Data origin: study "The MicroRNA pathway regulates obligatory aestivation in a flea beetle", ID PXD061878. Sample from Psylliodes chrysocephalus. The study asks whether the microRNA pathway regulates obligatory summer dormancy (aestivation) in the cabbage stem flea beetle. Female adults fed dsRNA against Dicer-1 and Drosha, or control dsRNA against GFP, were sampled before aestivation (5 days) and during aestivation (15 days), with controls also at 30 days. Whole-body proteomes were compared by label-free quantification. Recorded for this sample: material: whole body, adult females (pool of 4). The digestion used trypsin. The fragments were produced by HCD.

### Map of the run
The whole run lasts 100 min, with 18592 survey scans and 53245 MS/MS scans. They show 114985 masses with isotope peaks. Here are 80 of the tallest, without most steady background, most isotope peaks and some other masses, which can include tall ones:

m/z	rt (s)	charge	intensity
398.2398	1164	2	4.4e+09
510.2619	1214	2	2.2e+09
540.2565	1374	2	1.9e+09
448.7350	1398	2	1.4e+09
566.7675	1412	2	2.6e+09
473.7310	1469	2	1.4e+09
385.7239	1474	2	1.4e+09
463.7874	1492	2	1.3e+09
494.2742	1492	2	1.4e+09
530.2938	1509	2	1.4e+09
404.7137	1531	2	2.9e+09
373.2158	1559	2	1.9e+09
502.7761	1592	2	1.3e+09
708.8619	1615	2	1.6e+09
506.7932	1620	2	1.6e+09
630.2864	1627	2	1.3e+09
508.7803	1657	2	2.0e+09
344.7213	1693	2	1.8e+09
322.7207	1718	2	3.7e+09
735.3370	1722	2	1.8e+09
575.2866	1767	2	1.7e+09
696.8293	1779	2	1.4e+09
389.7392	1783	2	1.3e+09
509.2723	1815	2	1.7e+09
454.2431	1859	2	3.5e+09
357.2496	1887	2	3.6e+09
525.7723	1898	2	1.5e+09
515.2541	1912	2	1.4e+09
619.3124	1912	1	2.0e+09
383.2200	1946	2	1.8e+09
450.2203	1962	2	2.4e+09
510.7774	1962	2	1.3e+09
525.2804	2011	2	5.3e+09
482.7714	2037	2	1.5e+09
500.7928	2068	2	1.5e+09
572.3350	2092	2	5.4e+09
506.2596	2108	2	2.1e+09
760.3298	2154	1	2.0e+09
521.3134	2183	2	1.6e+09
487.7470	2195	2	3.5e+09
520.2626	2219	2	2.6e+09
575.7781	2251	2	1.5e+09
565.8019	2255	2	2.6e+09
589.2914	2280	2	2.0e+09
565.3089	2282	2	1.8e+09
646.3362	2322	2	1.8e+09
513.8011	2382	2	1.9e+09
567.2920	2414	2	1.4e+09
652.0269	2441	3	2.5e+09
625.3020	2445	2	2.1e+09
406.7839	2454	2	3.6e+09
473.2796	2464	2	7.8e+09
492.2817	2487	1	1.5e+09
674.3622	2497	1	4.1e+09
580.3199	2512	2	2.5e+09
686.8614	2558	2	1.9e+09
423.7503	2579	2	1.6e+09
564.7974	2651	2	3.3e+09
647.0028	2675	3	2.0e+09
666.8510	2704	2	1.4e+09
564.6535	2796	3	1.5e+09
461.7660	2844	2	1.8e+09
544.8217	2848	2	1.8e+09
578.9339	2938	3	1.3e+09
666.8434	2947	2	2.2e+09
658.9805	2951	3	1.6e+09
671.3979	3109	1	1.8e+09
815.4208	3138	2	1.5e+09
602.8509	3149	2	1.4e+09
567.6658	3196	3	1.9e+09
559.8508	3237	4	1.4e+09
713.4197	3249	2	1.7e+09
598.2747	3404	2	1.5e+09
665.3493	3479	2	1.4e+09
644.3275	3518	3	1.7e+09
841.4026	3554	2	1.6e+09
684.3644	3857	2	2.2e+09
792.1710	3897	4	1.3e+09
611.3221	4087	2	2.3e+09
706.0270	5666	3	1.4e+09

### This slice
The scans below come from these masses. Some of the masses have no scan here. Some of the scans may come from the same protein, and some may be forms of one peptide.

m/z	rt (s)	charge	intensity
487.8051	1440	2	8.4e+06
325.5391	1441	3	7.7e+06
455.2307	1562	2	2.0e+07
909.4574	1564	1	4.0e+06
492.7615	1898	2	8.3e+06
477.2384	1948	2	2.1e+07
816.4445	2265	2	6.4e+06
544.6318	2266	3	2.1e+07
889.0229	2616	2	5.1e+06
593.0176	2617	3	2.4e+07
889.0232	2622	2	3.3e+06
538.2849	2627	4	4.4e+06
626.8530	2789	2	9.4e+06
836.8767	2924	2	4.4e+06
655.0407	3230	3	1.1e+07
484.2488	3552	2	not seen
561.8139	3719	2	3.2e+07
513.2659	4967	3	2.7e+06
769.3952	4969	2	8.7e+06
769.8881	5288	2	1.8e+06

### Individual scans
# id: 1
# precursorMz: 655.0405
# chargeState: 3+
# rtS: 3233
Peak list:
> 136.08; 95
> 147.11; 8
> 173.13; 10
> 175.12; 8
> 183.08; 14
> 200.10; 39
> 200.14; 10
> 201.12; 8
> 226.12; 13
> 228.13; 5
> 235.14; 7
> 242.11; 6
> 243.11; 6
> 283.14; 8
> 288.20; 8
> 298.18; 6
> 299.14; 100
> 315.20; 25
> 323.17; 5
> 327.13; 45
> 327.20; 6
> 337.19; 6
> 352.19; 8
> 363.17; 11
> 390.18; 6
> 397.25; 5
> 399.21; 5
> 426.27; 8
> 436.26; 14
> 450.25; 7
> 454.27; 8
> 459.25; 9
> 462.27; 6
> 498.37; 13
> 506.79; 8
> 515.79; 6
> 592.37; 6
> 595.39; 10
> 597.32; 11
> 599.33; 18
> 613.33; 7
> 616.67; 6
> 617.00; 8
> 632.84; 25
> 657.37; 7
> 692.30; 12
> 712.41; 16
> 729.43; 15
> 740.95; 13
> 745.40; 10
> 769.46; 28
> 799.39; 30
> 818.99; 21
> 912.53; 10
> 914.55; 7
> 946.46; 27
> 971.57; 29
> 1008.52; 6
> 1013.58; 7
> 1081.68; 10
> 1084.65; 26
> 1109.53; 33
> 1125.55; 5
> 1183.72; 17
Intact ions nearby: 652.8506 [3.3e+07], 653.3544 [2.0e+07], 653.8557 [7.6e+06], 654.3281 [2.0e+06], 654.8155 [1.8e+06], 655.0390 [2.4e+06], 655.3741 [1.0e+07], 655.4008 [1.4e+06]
ID: YYVGPSIVIGGKPVAFPAK [99%]
Peak labels:
  147.11 y1
  315.20 y3
  462.27 y4
  729.43 y7
  914.55 y9
  971.57 y10
  1084.65 y11
  1183.72 y12
  592.37 y12++
  740.95 y15++
  769.46 y16++
  818.99 y17++
  327.13 b2
  200.14 y2-H2O
  201.12 y2-NH3
  298.18 y3-NH3
  657.37 b13-H2O++
  299.14 a2
  228.13 internal-IGG
  242.11 internal-GPS
  397.25 internal-PSIV
  136.08 immonium Y

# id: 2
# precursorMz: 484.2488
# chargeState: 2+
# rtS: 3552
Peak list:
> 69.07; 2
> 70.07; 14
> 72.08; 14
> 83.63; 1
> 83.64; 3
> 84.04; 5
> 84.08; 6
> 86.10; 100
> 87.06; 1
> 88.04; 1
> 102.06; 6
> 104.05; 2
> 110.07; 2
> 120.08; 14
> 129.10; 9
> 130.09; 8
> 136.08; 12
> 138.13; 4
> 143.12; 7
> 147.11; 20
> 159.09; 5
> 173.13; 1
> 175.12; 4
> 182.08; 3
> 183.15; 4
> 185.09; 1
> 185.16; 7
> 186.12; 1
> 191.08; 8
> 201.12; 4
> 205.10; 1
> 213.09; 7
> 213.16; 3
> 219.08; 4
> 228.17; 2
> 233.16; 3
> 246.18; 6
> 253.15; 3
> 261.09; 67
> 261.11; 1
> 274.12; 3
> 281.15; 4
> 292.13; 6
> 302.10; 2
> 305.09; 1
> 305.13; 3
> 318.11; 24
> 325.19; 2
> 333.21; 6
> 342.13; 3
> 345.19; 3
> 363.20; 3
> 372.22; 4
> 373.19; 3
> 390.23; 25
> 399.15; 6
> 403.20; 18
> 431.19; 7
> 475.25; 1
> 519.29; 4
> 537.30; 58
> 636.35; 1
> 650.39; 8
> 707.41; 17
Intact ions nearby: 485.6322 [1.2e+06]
ID: YN[Ammonia-loss]GIFGSVK [70%]
Peak labels:
  147.11 y1
  246.18 y2
  333.21 y3
  390.23 y4
  537.30 y5
  650.39 y6
  707.41 y7
  261.09 b2
  318.11 b3
  431.19 b4
  129.10 y1-H2O
  130.09 y1-NH3
  228.17 y2-H2O
  372.22 y4-H2O
  519.29 y5-H2O
  403.20 a4
  205.10 internal-FG
  274.12 internal-FGS-H2O
  292.13 internal-FGS
  72.08 immonium V
  84.08 immonium K-NH3
  86.10 immonium L/I
  120.08 immonium F
  136.08 immonium Y

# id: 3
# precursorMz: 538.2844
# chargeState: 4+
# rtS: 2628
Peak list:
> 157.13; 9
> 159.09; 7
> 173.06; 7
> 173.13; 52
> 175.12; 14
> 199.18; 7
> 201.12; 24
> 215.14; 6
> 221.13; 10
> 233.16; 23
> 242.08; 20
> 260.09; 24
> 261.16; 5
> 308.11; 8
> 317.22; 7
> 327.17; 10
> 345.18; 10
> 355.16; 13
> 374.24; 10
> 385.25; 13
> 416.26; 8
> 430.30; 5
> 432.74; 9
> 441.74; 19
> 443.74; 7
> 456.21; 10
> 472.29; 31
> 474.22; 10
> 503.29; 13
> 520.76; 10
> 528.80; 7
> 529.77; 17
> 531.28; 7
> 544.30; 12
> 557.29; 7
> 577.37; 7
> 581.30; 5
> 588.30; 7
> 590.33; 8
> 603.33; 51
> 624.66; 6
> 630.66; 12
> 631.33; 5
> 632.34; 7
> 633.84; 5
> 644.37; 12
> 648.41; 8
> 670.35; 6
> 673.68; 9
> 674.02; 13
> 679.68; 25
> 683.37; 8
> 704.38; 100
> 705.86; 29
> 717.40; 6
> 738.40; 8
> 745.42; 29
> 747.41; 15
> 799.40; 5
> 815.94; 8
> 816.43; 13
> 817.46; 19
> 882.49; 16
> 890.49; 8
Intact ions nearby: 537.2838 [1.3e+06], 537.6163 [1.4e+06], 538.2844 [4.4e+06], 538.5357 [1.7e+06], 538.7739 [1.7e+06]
ID: IFC[Carbamidomethyl]VHGGLSPSIHTLDQIR [99%]
Peak labels:
  175.12 y1
  416.26 y3
  531.28 y4
  644.37 y5
  745.42 y6
  882.49 y7
  441.74 y7++
  590.33 y10++
  633.84 y11++
  747.41 y14++
  815.94 y15++
  544.30 y15+++
  630.66 y17+++
  679.68 y18+++
  261.16 b2
  432.74 y7-H2O++
  738.40 y14-H2O++
  233.16 a2

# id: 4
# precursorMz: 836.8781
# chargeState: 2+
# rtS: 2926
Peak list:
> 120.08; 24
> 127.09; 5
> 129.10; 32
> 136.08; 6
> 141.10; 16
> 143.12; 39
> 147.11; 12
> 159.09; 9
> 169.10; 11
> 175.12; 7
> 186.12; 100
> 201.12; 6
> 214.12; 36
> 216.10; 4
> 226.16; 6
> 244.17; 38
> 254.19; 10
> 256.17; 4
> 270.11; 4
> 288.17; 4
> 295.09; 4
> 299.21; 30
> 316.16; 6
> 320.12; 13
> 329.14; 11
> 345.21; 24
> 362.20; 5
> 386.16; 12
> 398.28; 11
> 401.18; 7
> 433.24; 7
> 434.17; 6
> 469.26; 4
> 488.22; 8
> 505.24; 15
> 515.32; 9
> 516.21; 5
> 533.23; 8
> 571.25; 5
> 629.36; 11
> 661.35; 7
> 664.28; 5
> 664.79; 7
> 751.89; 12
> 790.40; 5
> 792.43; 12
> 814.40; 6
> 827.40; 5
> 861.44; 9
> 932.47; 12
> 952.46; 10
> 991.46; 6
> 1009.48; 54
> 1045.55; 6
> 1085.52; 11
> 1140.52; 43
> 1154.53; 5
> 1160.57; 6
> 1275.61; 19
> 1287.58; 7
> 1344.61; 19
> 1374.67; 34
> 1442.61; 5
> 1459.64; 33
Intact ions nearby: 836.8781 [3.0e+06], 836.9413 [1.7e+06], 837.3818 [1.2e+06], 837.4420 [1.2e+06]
ID: NVDGFMGC[Carbamidomethyl]YNGLTPK [99%]
Peak labels:
  147.11 y1
  244.17 y2
  345.21 y3
  515.32 y5
  629.36 y6
  792.43 y7
  952.46 y8
  1009.48 y9
  505.24 y9++
  1140.52 y10
  1287.58 y11
  1344.61 y12
  1459.64 y13
  214.12 b2
  329.14 b3
  386.16 b4
  533.23 b5
  664.28 b6
  129.10 y1-H2O
  226.16 y2-H2O
  991.46 y9-H2O
  1442.61 y13-NH3
  516.21 b5-NH3
  186.12 a2
  320.12 internal-DGF
  120.08 immonium F
  136.08 immonium Y

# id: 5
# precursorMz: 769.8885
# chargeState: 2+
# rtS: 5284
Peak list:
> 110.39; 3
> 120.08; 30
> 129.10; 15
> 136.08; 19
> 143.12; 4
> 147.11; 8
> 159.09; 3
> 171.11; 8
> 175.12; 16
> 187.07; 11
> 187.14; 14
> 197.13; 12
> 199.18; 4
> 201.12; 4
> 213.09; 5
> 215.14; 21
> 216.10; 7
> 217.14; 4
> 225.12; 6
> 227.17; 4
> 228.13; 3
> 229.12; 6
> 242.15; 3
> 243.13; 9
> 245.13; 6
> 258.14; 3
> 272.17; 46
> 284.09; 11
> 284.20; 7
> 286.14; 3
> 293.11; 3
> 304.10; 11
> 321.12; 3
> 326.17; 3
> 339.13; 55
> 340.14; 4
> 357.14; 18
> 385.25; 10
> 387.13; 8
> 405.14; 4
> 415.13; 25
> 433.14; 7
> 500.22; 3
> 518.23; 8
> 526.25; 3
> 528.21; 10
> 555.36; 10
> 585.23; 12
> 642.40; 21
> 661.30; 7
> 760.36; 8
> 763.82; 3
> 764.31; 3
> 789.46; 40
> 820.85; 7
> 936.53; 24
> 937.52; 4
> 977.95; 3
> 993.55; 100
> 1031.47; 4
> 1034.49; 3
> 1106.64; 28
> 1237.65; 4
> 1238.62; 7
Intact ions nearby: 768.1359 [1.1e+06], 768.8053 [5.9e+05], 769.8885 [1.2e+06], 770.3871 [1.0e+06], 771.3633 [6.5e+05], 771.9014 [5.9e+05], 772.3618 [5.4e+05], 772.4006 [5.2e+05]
ID: EN[Deamidated]GMLGFFSGLIPR [90%]
Peak labels:
  175.12 y1
  272.17 y2
  385.25 y3
  555.36 y5
  642.40 y6
  789.46 y7
  936.53 y8
  993.55 y9
  1106.64 y10
  1237.65 y11
  433.14 b4
  284.09 b3-H2O
  415.13 b4-H2O
  528.21 b5-H2O
  585.23 b6-H2O
  143.12 internal-LG-CO
  171.11 internal-LG
  199.18 internal-LI-CO
  217.14 internal-ML-CO
  227.17 internal-LI
  245.13 internal-ML
  258.14 internal-SGL
  284.20 internal-GLI
  304.10 internal-N[Deamidated]GM
  120.08 immonium F

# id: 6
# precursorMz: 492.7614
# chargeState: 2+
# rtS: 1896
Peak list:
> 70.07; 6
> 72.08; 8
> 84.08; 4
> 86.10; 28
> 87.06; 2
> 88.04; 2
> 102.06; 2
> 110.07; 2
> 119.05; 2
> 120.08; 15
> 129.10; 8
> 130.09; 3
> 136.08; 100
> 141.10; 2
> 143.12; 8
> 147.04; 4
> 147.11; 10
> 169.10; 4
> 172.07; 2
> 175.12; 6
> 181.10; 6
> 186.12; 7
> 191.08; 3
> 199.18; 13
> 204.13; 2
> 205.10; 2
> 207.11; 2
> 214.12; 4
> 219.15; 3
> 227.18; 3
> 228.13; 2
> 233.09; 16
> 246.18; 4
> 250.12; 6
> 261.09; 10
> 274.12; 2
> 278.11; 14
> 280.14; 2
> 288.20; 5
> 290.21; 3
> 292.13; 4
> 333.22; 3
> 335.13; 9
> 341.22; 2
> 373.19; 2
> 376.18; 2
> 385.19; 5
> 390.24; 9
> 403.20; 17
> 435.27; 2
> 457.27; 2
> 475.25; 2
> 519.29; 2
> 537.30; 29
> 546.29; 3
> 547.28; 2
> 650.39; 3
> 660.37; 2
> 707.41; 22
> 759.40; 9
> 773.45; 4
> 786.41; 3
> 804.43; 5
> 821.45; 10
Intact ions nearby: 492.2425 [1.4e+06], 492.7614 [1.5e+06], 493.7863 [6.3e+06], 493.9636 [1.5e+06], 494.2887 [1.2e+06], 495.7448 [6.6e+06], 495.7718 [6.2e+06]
ID: YNGIFGSVK [99%]
Peak labels:
  147.11 y1
  246.18 y2
  333.22 y3
  390.24 y4
  537.30 y5
  650.39 y6
  707.41 y7
  821.45 y8
  278.11 b2
  335.13 b3
  129.10 y1-H2O
  130.09 y1-NH3
  519.29 y5-H2O
  804.43 y8-NH3
  261.09 b2-NH3
  250.12 a2
  172.07 internal-NG
  205.10 internal-FG
  274.12 internal-FGS-H2O
  292.13 internal-FGS
  72.08 immonium V
  84.08 immonium K-NH3
  86.10 immonium L/I
  87.06 immonium N
  120.08 immonium F
  136.08 immonium Y

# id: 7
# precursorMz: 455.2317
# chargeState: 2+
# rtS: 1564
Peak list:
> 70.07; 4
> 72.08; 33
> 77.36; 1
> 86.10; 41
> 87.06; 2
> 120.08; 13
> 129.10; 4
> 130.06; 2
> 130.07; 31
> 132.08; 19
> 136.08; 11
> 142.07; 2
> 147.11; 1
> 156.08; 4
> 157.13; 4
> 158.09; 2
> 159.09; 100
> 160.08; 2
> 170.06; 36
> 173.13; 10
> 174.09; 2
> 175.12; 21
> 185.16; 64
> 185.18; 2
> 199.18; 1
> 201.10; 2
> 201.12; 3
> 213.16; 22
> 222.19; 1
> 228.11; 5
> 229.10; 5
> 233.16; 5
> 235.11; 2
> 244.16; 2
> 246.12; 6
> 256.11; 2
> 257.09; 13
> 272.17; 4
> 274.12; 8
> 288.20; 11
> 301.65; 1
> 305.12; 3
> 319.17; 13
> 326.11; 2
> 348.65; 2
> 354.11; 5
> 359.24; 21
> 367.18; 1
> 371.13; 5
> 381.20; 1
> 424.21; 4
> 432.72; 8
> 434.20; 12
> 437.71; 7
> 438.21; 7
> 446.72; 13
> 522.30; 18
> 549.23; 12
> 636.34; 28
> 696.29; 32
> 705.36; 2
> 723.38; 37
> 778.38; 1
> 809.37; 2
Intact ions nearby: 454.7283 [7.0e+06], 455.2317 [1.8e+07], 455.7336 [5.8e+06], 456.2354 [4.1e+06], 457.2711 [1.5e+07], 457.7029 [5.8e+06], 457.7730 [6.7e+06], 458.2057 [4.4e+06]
ID: WSNYALR [99%]
Peak labels:
  175.12 y1
  288.20 y2
  359.24 y3
  522.30 y4
  636.34 y5
  723.38 y6
  274.12 b2
  158.09 y1-NH3
  705.36 y6-H2O
  256.11 b2-H2O
  371.13 b3-NH3
  246.12 a2
  446.72 precursor-NH3++
  235.11 internal-YA
  86.10 immonium L/I
  87.06 immonium N
  136.08 immonium Y
  159.09 immonium W

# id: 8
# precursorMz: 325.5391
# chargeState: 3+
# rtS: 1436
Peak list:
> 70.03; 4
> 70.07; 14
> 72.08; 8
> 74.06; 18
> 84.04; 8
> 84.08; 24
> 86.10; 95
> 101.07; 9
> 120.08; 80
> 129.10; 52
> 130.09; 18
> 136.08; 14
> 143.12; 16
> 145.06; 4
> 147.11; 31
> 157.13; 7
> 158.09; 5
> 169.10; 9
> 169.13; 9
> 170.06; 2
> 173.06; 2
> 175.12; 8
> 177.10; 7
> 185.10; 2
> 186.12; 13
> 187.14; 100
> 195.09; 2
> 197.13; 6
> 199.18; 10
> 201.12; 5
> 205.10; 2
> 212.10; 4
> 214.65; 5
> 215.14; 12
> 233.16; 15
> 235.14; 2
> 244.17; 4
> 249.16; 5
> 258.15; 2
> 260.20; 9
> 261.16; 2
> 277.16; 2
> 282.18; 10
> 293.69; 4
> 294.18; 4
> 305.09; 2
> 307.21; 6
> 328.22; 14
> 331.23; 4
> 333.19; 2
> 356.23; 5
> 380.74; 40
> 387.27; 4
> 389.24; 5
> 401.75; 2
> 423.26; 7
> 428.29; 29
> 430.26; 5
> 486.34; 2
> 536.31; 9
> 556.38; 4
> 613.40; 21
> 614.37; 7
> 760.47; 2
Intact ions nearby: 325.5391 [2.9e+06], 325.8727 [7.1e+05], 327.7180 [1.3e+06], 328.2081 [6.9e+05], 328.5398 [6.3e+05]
ID: TLFGKPALK [99%]
Peak labels:
  147.11 y1
  74.06 y1++
  260.20 y2
  331.23 y3
  428.29 y4
  214.65 y4++
  556.38 y5
  613.40 y6
  307.21 y6++
  760.47 y7
  380.74 y7++
  215.14 b2
  129.10 y1-H2O
  130.09 y1-NH3
  197.13 b2-H2O
  187.14 a2
  169.10 internal-PA
  177.10 internal-FG-CO
  186.12 internal-GK
  205.10 internal-FG
  233.16 internal-LF-CO
  261.16 internal-LF
  282.18 internal-PAL
  333.19 internal-FGK
  70.07 immonium P
  84.08 immonium K-NH3
  86.10 immonium L/I
  120.08 immonium F

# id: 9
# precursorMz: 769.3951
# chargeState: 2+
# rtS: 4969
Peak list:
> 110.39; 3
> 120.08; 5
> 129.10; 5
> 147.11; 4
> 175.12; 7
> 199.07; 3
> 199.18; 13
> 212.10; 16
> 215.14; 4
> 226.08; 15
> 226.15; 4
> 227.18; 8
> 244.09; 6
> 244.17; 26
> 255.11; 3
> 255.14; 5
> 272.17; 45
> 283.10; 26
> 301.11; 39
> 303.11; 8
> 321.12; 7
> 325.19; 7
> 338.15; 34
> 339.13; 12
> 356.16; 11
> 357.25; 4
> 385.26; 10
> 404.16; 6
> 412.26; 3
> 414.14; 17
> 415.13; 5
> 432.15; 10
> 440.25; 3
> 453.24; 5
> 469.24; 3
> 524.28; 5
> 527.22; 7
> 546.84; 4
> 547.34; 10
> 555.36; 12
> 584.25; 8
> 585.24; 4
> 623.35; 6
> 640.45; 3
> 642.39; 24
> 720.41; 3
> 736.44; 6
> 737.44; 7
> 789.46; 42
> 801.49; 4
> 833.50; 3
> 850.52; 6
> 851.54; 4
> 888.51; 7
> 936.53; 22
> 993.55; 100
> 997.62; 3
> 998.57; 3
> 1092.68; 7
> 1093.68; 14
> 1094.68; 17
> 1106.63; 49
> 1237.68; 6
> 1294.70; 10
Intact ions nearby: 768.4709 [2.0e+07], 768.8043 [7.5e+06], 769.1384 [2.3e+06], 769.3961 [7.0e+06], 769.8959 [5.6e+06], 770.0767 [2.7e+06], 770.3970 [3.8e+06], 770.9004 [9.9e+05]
Against scan 5, the neutral mass is about 0.99 Da lighter. Recurring here: scan 5's y3, y5, y6, y7, y8, y9, y10 and y11. Shifted by that mass: that scan's b4 to 432.15.
ID: ENGMLGFFSGLIPR [99%]
Peak labels:
  175.12 y1
  272.17 y2
  385.26 y3
  555.36 y5
  642.39 y6
  789.46 y7
  936.53 y8
  993.55 y9
  1106.63 y10
  1237.68 y11
  1294.70 y12
  244.09 b2
  301.11 b3
  432.15 b4
  255.14 y2-NH3
  226.08 b2-H2O
  283.10 b3-H2O
  414.14 b4-H2O
  415.13 b4-NH3
  527.22 b5-H2O
  584.25 b6-H2O
  404.16 a4
  199.18 internal-LI-CO
  227.18 internal-LI
  303.11 internal-NGM
  120.08 immonium F

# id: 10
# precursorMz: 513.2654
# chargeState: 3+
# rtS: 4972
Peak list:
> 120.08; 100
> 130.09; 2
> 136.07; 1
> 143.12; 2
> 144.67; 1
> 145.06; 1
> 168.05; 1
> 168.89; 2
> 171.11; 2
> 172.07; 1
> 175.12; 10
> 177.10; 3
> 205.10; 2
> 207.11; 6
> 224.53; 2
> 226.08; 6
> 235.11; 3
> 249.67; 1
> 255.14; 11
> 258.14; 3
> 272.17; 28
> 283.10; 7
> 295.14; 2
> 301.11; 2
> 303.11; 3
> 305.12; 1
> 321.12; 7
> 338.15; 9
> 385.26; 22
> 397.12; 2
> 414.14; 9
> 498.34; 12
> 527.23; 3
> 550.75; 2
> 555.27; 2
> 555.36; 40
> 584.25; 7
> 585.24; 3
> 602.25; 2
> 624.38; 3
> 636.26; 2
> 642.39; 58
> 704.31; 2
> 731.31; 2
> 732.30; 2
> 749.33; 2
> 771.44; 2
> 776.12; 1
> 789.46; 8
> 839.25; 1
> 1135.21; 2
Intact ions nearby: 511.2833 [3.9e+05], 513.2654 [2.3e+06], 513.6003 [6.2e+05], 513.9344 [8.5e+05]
Same neutral mass as scan 9, in a different charge state and at about the same time. Recurring here: that scan's b3, y1, y2, y3, y5, y6 and y7.
ID: ENGMLGFFSGLIPR [99%]
Peak labels:
  175.12 y1
  272.17 y2
  385.26 y3
  498.34 y4
  249.67 y4++
  555.36 y5
  642.39 y6
  789.46 y7
  301.11 b3
  602.25 b6
  749.33 b7
  255.14 y2-NH3
  624.38 y6-H2O
  771.44 y7-H2O
  226.08 b2-H2O
  283.10 b3-H2O
  414.14 b4-H2O
  527.23 b5-H2O
  584.25 b6-H2O
  585.24 b6-NH3
  731.31 b7-H2O
  732.30 b7-NH3
  143.12 internal-LG-CO
  145.06 internal-SG
  171.11 internal-LG
  172.07 internal-NG
  177.10 internal-GF-CO
  205.10 internal-GF
  207.11 internal-FS-CO
  235.11 internal-FS
  258.14 internal-SGL
  303.11 internal-NGM
  120.08 immonium F

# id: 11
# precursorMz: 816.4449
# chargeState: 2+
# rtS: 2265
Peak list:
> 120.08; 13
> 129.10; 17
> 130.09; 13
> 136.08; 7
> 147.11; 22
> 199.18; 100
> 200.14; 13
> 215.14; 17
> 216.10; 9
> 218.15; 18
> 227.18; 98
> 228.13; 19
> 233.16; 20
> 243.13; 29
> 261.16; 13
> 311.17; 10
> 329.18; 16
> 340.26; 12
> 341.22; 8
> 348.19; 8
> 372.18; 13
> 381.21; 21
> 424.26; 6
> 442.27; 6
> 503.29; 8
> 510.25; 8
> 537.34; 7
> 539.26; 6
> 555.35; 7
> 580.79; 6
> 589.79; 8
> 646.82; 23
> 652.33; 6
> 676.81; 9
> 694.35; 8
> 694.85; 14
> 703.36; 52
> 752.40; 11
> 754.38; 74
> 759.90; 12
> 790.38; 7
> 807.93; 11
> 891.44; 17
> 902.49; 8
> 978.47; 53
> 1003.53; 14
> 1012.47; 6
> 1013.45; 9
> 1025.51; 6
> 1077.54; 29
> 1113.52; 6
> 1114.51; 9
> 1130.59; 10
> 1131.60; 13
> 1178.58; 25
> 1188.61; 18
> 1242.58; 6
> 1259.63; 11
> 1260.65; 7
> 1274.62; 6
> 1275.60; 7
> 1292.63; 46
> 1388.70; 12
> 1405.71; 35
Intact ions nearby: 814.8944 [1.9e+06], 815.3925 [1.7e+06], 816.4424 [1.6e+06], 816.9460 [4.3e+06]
ID: IIINTVSHPFEYAK [99%]
Peak labels:
  147.11 y1
  218.15 y2
  381.21 y3
  510.25 y4
  754.38 y6
  891.44 y7
  978.47 y8
  1077.54 y9
  1178.58 y10
  589.79 y10++
  1292.63 y11
  646.82 y11++
  1405.71 y12
  703.36 y12++
  759.90 y13++
  227.18 b2
  340.26 b3
  555.35 b5
  129.10 y1-H2O
  130.09 y1-NH3
  200.14 y2-H2O
  580.79 y10-H2O++
  1274.62 y11-H2O
  1275.60 y11-NH3
  694.35 y12-H2O++
  694.85 y12-NH3++
  537.34 b5-H2O
  199.18 a2
  807.93 precursor-NH3++
  216.10 internal-NT
  228.13 internal-IN
  311.17 internal-INT-H2O
  329.18 internal-INT
  341.22 internal-IIN
  442.27 internal-IINT
  120.08 immonium F
  136.08 immonium Y

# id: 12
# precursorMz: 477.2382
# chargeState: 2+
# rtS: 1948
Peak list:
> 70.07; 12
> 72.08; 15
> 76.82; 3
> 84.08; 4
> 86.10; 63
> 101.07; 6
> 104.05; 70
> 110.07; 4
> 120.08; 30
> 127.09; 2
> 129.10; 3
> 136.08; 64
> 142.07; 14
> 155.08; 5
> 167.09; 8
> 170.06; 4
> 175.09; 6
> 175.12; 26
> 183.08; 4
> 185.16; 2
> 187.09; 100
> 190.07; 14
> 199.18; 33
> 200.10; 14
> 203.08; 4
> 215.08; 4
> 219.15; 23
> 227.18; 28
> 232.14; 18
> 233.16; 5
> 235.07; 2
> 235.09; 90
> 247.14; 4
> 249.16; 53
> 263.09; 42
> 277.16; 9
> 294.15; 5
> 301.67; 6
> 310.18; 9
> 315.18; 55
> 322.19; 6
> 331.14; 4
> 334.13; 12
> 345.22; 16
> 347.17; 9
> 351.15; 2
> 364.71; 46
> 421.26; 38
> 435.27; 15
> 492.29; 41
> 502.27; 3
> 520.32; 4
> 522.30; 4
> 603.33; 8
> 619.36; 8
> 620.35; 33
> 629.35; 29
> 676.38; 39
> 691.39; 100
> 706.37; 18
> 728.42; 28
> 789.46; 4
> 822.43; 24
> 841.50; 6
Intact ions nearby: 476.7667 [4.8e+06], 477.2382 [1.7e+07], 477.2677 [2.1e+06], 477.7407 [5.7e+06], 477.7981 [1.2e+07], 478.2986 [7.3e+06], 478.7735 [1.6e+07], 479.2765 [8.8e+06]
ID: MMAQFIGR [99%]
Peak labels:
  175.12 y1
  232.14 y2
  345.22 y3
  492.29 y4
  620.35 y5
  691.39 y6
  822.43 y7
  263.09 b2
  334.13 b3
  603.33 y5-NH3
  235.09 a2
  175.09 internal-MA-CO
  200.10 internal-AQ
  203.08 internal-MA
  331.14 internal-MAQ
  347.17 internal-AQF
  86.10 immonium L/I
  101.07 immonium Q
  104.05 immonium M
  120.08 immonium F
Another precursor seems to contribute: YLGPAYLR, 2+, precursor 476.77. Ions: b2 277.16, y4 522.30, y5 619.36, y6 676.38, y7 789.46

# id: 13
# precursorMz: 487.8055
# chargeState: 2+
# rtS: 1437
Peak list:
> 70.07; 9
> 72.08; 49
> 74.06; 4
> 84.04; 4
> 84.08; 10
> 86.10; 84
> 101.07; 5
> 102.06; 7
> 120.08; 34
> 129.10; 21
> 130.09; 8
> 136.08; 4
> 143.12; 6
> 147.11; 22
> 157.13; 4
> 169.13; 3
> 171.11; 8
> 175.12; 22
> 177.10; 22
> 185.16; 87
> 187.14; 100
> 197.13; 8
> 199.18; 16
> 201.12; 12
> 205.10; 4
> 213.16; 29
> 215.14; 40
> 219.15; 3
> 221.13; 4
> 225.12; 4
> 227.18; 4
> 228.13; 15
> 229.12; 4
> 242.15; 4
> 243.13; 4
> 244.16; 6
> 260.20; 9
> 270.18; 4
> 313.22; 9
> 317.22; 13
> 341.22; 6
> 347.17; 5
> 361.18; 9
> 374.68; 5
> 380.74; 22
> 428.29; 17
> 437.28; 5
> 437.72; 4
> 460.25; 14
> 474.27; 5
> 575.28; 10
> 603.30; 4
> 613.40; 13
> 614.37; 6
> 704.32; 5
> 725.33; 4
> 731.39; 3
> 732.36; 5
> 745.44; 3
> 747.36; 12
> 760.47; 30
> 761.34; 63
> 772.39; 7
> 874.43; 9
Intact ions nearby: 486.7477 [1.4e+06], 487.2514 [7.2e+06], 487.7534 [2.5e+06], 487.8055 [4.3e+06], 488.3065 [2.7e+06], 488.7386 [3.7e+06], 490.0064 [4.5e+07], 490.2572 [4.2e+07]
The same neutral mass as scan 8, in a different charge state and at about the same time. The peaks in common include that scan's b2, y1, y2, y4, y6, y7 and y7++.
ID: TLFGKPALK [99%]
Peak labels:
  147.11 y1
  260.20 y2
  428.29 y4
  613.40 y6
  760.47 y7
  380.74 y7++
  437.28 y8++
  215.14 b2
  129.10 y1-H2O
  130.09 y1-NH3
  313.22 y3-H2O
  270.18 y5-NH3++
  197.13 b2-H2O
  74.06 a1
  187.14 a2
  177.10 internal-FG-CO
  205.10 internal-FG
  70.07 immonium P
  84.08 immonium K-NH3
  86.10 immonium L/I
  120.08 immonium F

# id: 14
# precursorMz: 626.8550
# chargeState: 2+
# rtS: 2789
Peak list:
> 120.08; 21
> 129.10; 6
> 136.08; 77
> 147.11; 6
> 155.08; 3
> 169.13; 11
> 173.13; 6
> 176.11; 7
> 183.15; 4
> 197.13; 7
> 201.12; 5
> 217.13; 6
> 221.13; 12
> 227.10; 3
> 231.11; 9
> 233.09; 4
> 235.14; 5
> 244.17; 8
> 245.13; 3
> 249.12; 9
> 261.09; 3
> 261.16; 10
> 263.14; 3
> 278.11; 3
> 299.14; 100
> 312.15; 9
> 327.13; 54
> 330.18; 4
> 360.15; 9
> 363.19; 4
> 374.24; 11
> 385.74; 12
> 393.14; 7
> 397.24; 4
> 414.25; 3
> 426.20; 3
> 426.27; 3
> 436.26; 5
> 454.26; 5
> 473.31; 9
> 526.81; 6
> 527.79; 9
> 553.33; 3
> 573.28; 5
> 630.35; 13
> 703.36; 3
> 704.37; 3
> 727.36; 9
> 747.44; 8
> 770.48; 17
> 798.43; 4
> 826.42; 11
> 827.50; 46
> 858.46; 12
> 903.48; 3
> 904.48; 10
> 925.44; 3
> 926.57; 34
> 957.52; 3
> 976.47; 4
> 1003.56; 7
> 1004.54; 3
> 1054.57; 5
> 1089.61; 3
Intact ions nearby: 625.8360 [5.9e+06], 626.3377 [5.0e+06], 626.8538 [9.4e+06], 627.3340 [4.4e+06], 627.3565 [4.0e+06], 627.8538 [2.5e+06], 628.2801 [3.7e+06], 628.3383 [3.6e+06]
Compared with scan 1, this peptide measures about 710.40 Da lighter. Shared peaks include scan 1's b2 and y1. Shifted by that mass, divided by the ion's charge: that scan's y10 to 261.16 (y3 here), y11 to 374.24 (y4 here), y12 to 473.31 (y5 here), y15++ to 385.74 (y8++ here), y16++ to 414.25 (y9++ here).
ID: YYVGPSIVIGGK [90%]
Peak labels:
  147.11 y1
  261.16 y3
  374.24 y4
  473.31 y5
  770.48 y8
  385.74 y8++
  827.50 y9
  414.25 y9++
  926.57 y10
  1089.61 y11
  327.13 b2
  426.20 b3
  129.10 y1-H2O
  299.14 a2
  155.08 internal-GP
  173.13 internal-SI-CO
  201.12 internal-SI
  235.14 internal-YV-CO
  263.14 internal-YV
  397.24 internal-PSIV
  136.08 immonium Y

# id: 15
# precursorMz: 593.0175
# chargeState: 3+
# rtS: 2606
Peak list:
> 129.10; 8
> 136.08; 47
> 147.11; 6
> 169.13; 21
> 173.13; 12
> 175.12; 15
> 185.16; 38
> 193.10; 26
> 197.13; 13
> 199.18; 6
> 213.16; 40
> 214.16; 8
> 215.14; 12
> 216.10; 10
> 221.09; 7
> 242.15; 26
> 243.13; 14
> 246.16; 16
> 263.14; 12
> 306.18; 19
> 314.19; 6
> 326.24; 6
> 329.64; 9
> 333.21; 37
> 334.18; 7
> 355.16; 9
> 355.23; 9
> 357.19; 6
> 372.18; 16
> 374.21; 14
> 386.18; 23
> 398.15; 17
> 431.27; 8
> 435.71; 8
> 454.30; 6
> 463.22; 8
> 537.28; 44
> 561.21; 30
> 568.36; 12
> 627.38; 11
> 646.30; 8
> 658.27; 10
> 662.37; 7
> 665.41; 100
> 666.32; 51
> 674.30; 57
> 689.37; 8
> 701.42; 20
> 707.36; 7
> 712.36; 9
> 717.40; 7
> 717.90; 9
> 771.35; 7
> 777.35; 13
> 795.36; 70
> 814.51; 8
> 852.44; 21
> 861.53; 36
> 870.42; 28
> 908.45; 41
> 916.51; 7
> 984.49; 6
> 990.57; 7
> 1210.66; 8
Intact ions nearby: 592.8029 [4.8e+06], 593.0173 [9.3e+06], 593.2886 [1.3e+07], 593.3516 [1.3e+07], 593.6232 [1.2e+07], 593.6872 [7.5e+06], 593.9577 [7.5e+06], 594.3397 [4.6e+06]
ID: VLIQIGYEPVPPRPAK [99%]
Peak labels:
  147.11 y1
  568.36 y5
  665.41 y6
  333.21 y6++
  861.53 y8
  431.27 y8++
  990.57 y9
  1210.66 y11
  662.37 y12++
  213.16 b2
  326.24 b3
  454.30 b4
  916.51 b8
  129.10 y1-H2O
  717.40 y13-H2O++
  717.90 y13-NH3++
  185.16 a2
  334.18 internal-IGY
  355.23 internal-LIQ
  463.22 internal-IGYE
  136.08 immonium Y
Another precursor seems to contribute: MEHYIPVLEEYQAR, 3+, precursor 593.29. Ions: y1 175.12, y2 246.16, y3 374.21, b3 398.15, y4 537.28, b4 561.21, y5 666.32, b5 674.30, b6 771.35, y6 795.36, b7 870.42, y7 908.45

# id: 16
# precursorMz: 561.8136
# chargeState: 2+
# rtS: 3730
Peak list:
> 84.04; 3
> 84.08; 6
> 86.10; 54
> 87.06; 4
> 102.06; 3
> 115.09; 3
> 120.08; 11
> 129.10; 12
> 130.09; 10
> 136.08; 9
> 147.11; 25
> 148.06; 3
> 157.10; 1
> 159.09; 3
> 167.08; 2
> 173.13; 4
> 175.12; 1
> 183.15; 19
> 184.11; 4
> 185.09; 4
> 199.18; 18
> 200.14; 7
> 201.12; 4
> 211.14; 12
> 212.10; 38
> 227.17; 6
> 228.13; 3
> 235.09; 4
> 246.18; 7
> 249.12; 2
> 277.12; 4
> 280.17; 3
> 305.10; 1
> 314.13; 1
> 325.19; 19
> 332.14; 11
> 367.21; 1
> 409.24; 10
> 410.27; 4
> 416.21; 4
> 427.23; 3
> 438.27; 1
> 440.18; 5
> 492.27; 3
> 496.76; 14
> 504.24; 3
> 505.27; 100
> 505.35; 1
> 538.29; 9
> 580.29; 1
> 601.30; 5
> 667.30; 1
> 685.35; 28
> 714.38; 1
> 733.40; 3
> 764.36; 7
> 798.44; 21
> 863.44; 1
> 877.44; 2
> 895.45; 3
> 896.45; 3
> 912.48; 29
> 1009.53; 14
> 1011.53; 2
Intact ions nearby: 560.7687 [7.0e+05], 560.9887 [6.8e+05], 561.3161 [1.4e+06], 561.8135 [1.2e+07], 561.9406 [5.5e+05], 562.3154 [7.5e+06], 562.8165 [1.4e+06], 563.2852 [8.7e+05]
ID: LPNIFEYVK [99%]
Peak labels:
  147.11 y1
  246.18 y2
  409.24 y3
  538.29 y4
  685.35 y5
  798.44 y6
  912.48 y7
  1009.53 y8
  505.27 y8++
  211.14 b2
  325.19 b3
  438.27 b4
  714.38 b6
  877.44 b7
  129.10 y1-H2O
  130.09 y1-NH3
  895.45 y7-NH3
  496.76 y8-NH3++
  183.15 a2
  184.11 internal-PN-CO
  200.14 internal-NI-CO
  212.10 internal-PN
  228.13 internal-NI
  249.12 internal-FE-CO
  277.12 internal-FE
  504.24 internal-NIFE
  601.30 internal-PNIFE
  764.36 internal-PNIFEY
  84.04 immonium E-H2O
  84.08 immonium K-NH3
  86.10 immonium L/I
  87.06 immonium N
  102.06 immonium E
  120.08 immonium F
  136.08 immonium Y
  896.45 y7-NH3 13C

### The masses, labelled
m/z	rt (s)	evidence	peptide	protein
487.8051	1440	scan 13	TLFGKPALK	Mitochondrial carrier-like protein 2 (A0A9P0CFD0)
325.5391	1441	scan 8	TLFGKPALK	Mitochondrial carrier-like protein 2 (A0A9P0CFD0)
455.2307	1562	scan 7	WSNYALR	Mitochondrial carrier-like protein 2 (A0A9P0CFD0)
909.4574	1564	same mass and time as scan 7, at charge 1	WSNYALR	Mitochondrial carrier-like protein 2 (A0A9P0CFD0)
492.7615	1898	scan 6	YNGIFGSVK	Mitochondrial carrier-like protein 2 (A0A9P0CFD0)
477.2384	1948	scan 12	MMAQFIGR	Mitochondrial carrier-like protein 2 (A0A9P0CFD0)
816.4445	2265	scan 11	IIINTVSHPFEYAK	Mitochondrial carrier-like protein 2 (A0A9P0CFD0)
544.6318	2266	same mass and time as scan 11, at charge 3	IIINTVSHPFEYAK	Mitochondrial carrier-like protein 2 (A0A9P0CFD0)
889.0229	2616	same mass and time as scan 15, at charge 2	VLIQIGYEPVPPRPAK	Mitochondrial carrier-like protein 2 (A0A9P0CFD0)
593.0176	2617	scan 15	VLIQIGYEPVPPRPAK	Mitochondrial carrier-like protein 2 (A0A9P0CFD0)
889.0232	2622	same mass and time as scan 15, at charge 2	VLIQIGYEPVPPRPAK	Mitochondrial carrier-like protein 2 (A0A9P0CFD0)
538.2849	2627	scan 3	IFC[Carbamidomethyl]VHGGLSPSIHTLDQIR	Serine/threonine-protein phosphatase (A0A9P0D0X8)
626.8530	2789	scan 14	YYVGPSIVIGGK	Mitochondrial carrier-like protein 2 (A0A9P0CFD0)
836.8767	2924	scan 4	NVDGFMGC[Carbamidomethyl]YNGLTPK	Mitochondrial carrier-like protein 2 (A0A9P0CFD0)
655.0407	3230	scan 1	YYVGPSIVIGGKPVAFPAK	Mitochondrial carrier-like protein 2 (A0A9P0CFD0)
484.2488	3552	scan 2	YN[Ammonia-loss]GIFGSVK (uncertain)	Mitochondrial carrier-like protein 2 (A0A9P0CFD0), if the peptide is right
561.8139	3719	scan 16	LPNIFEYVK	Mitochondrial carrier-like protein 2 (A0A9P0CFD0)
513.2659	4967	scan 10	ENGMLGFFSGLIPR	Mitochondrial carrier-like protein 2 (A0A9P0CFD0)
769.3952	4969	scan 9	ENGMLGFFSGLIPR	Mitochondrial carrier-like protein 2 (A0A9P0CFD0)
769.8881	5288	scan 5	EN[Deamidated]GMLGFFSGLIPR	Mitochondrial carrier-like protein 2 (A0A9P0CFD0)

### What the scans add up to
- Scans 1, 4, 5, 6, 7, 8, 9, 10, 11, 12, 13, 14, 15 and 16: 11 peptides of Mitochondrial carrier-like protein 2 (PSYICH_LOCUS2325, A0A9P0CFD0). These scans cover residues 9-63, 67-81, 148-155, 159-167, 172-185 and 283-301 of its 307 residues. Scan 2 may belong here too.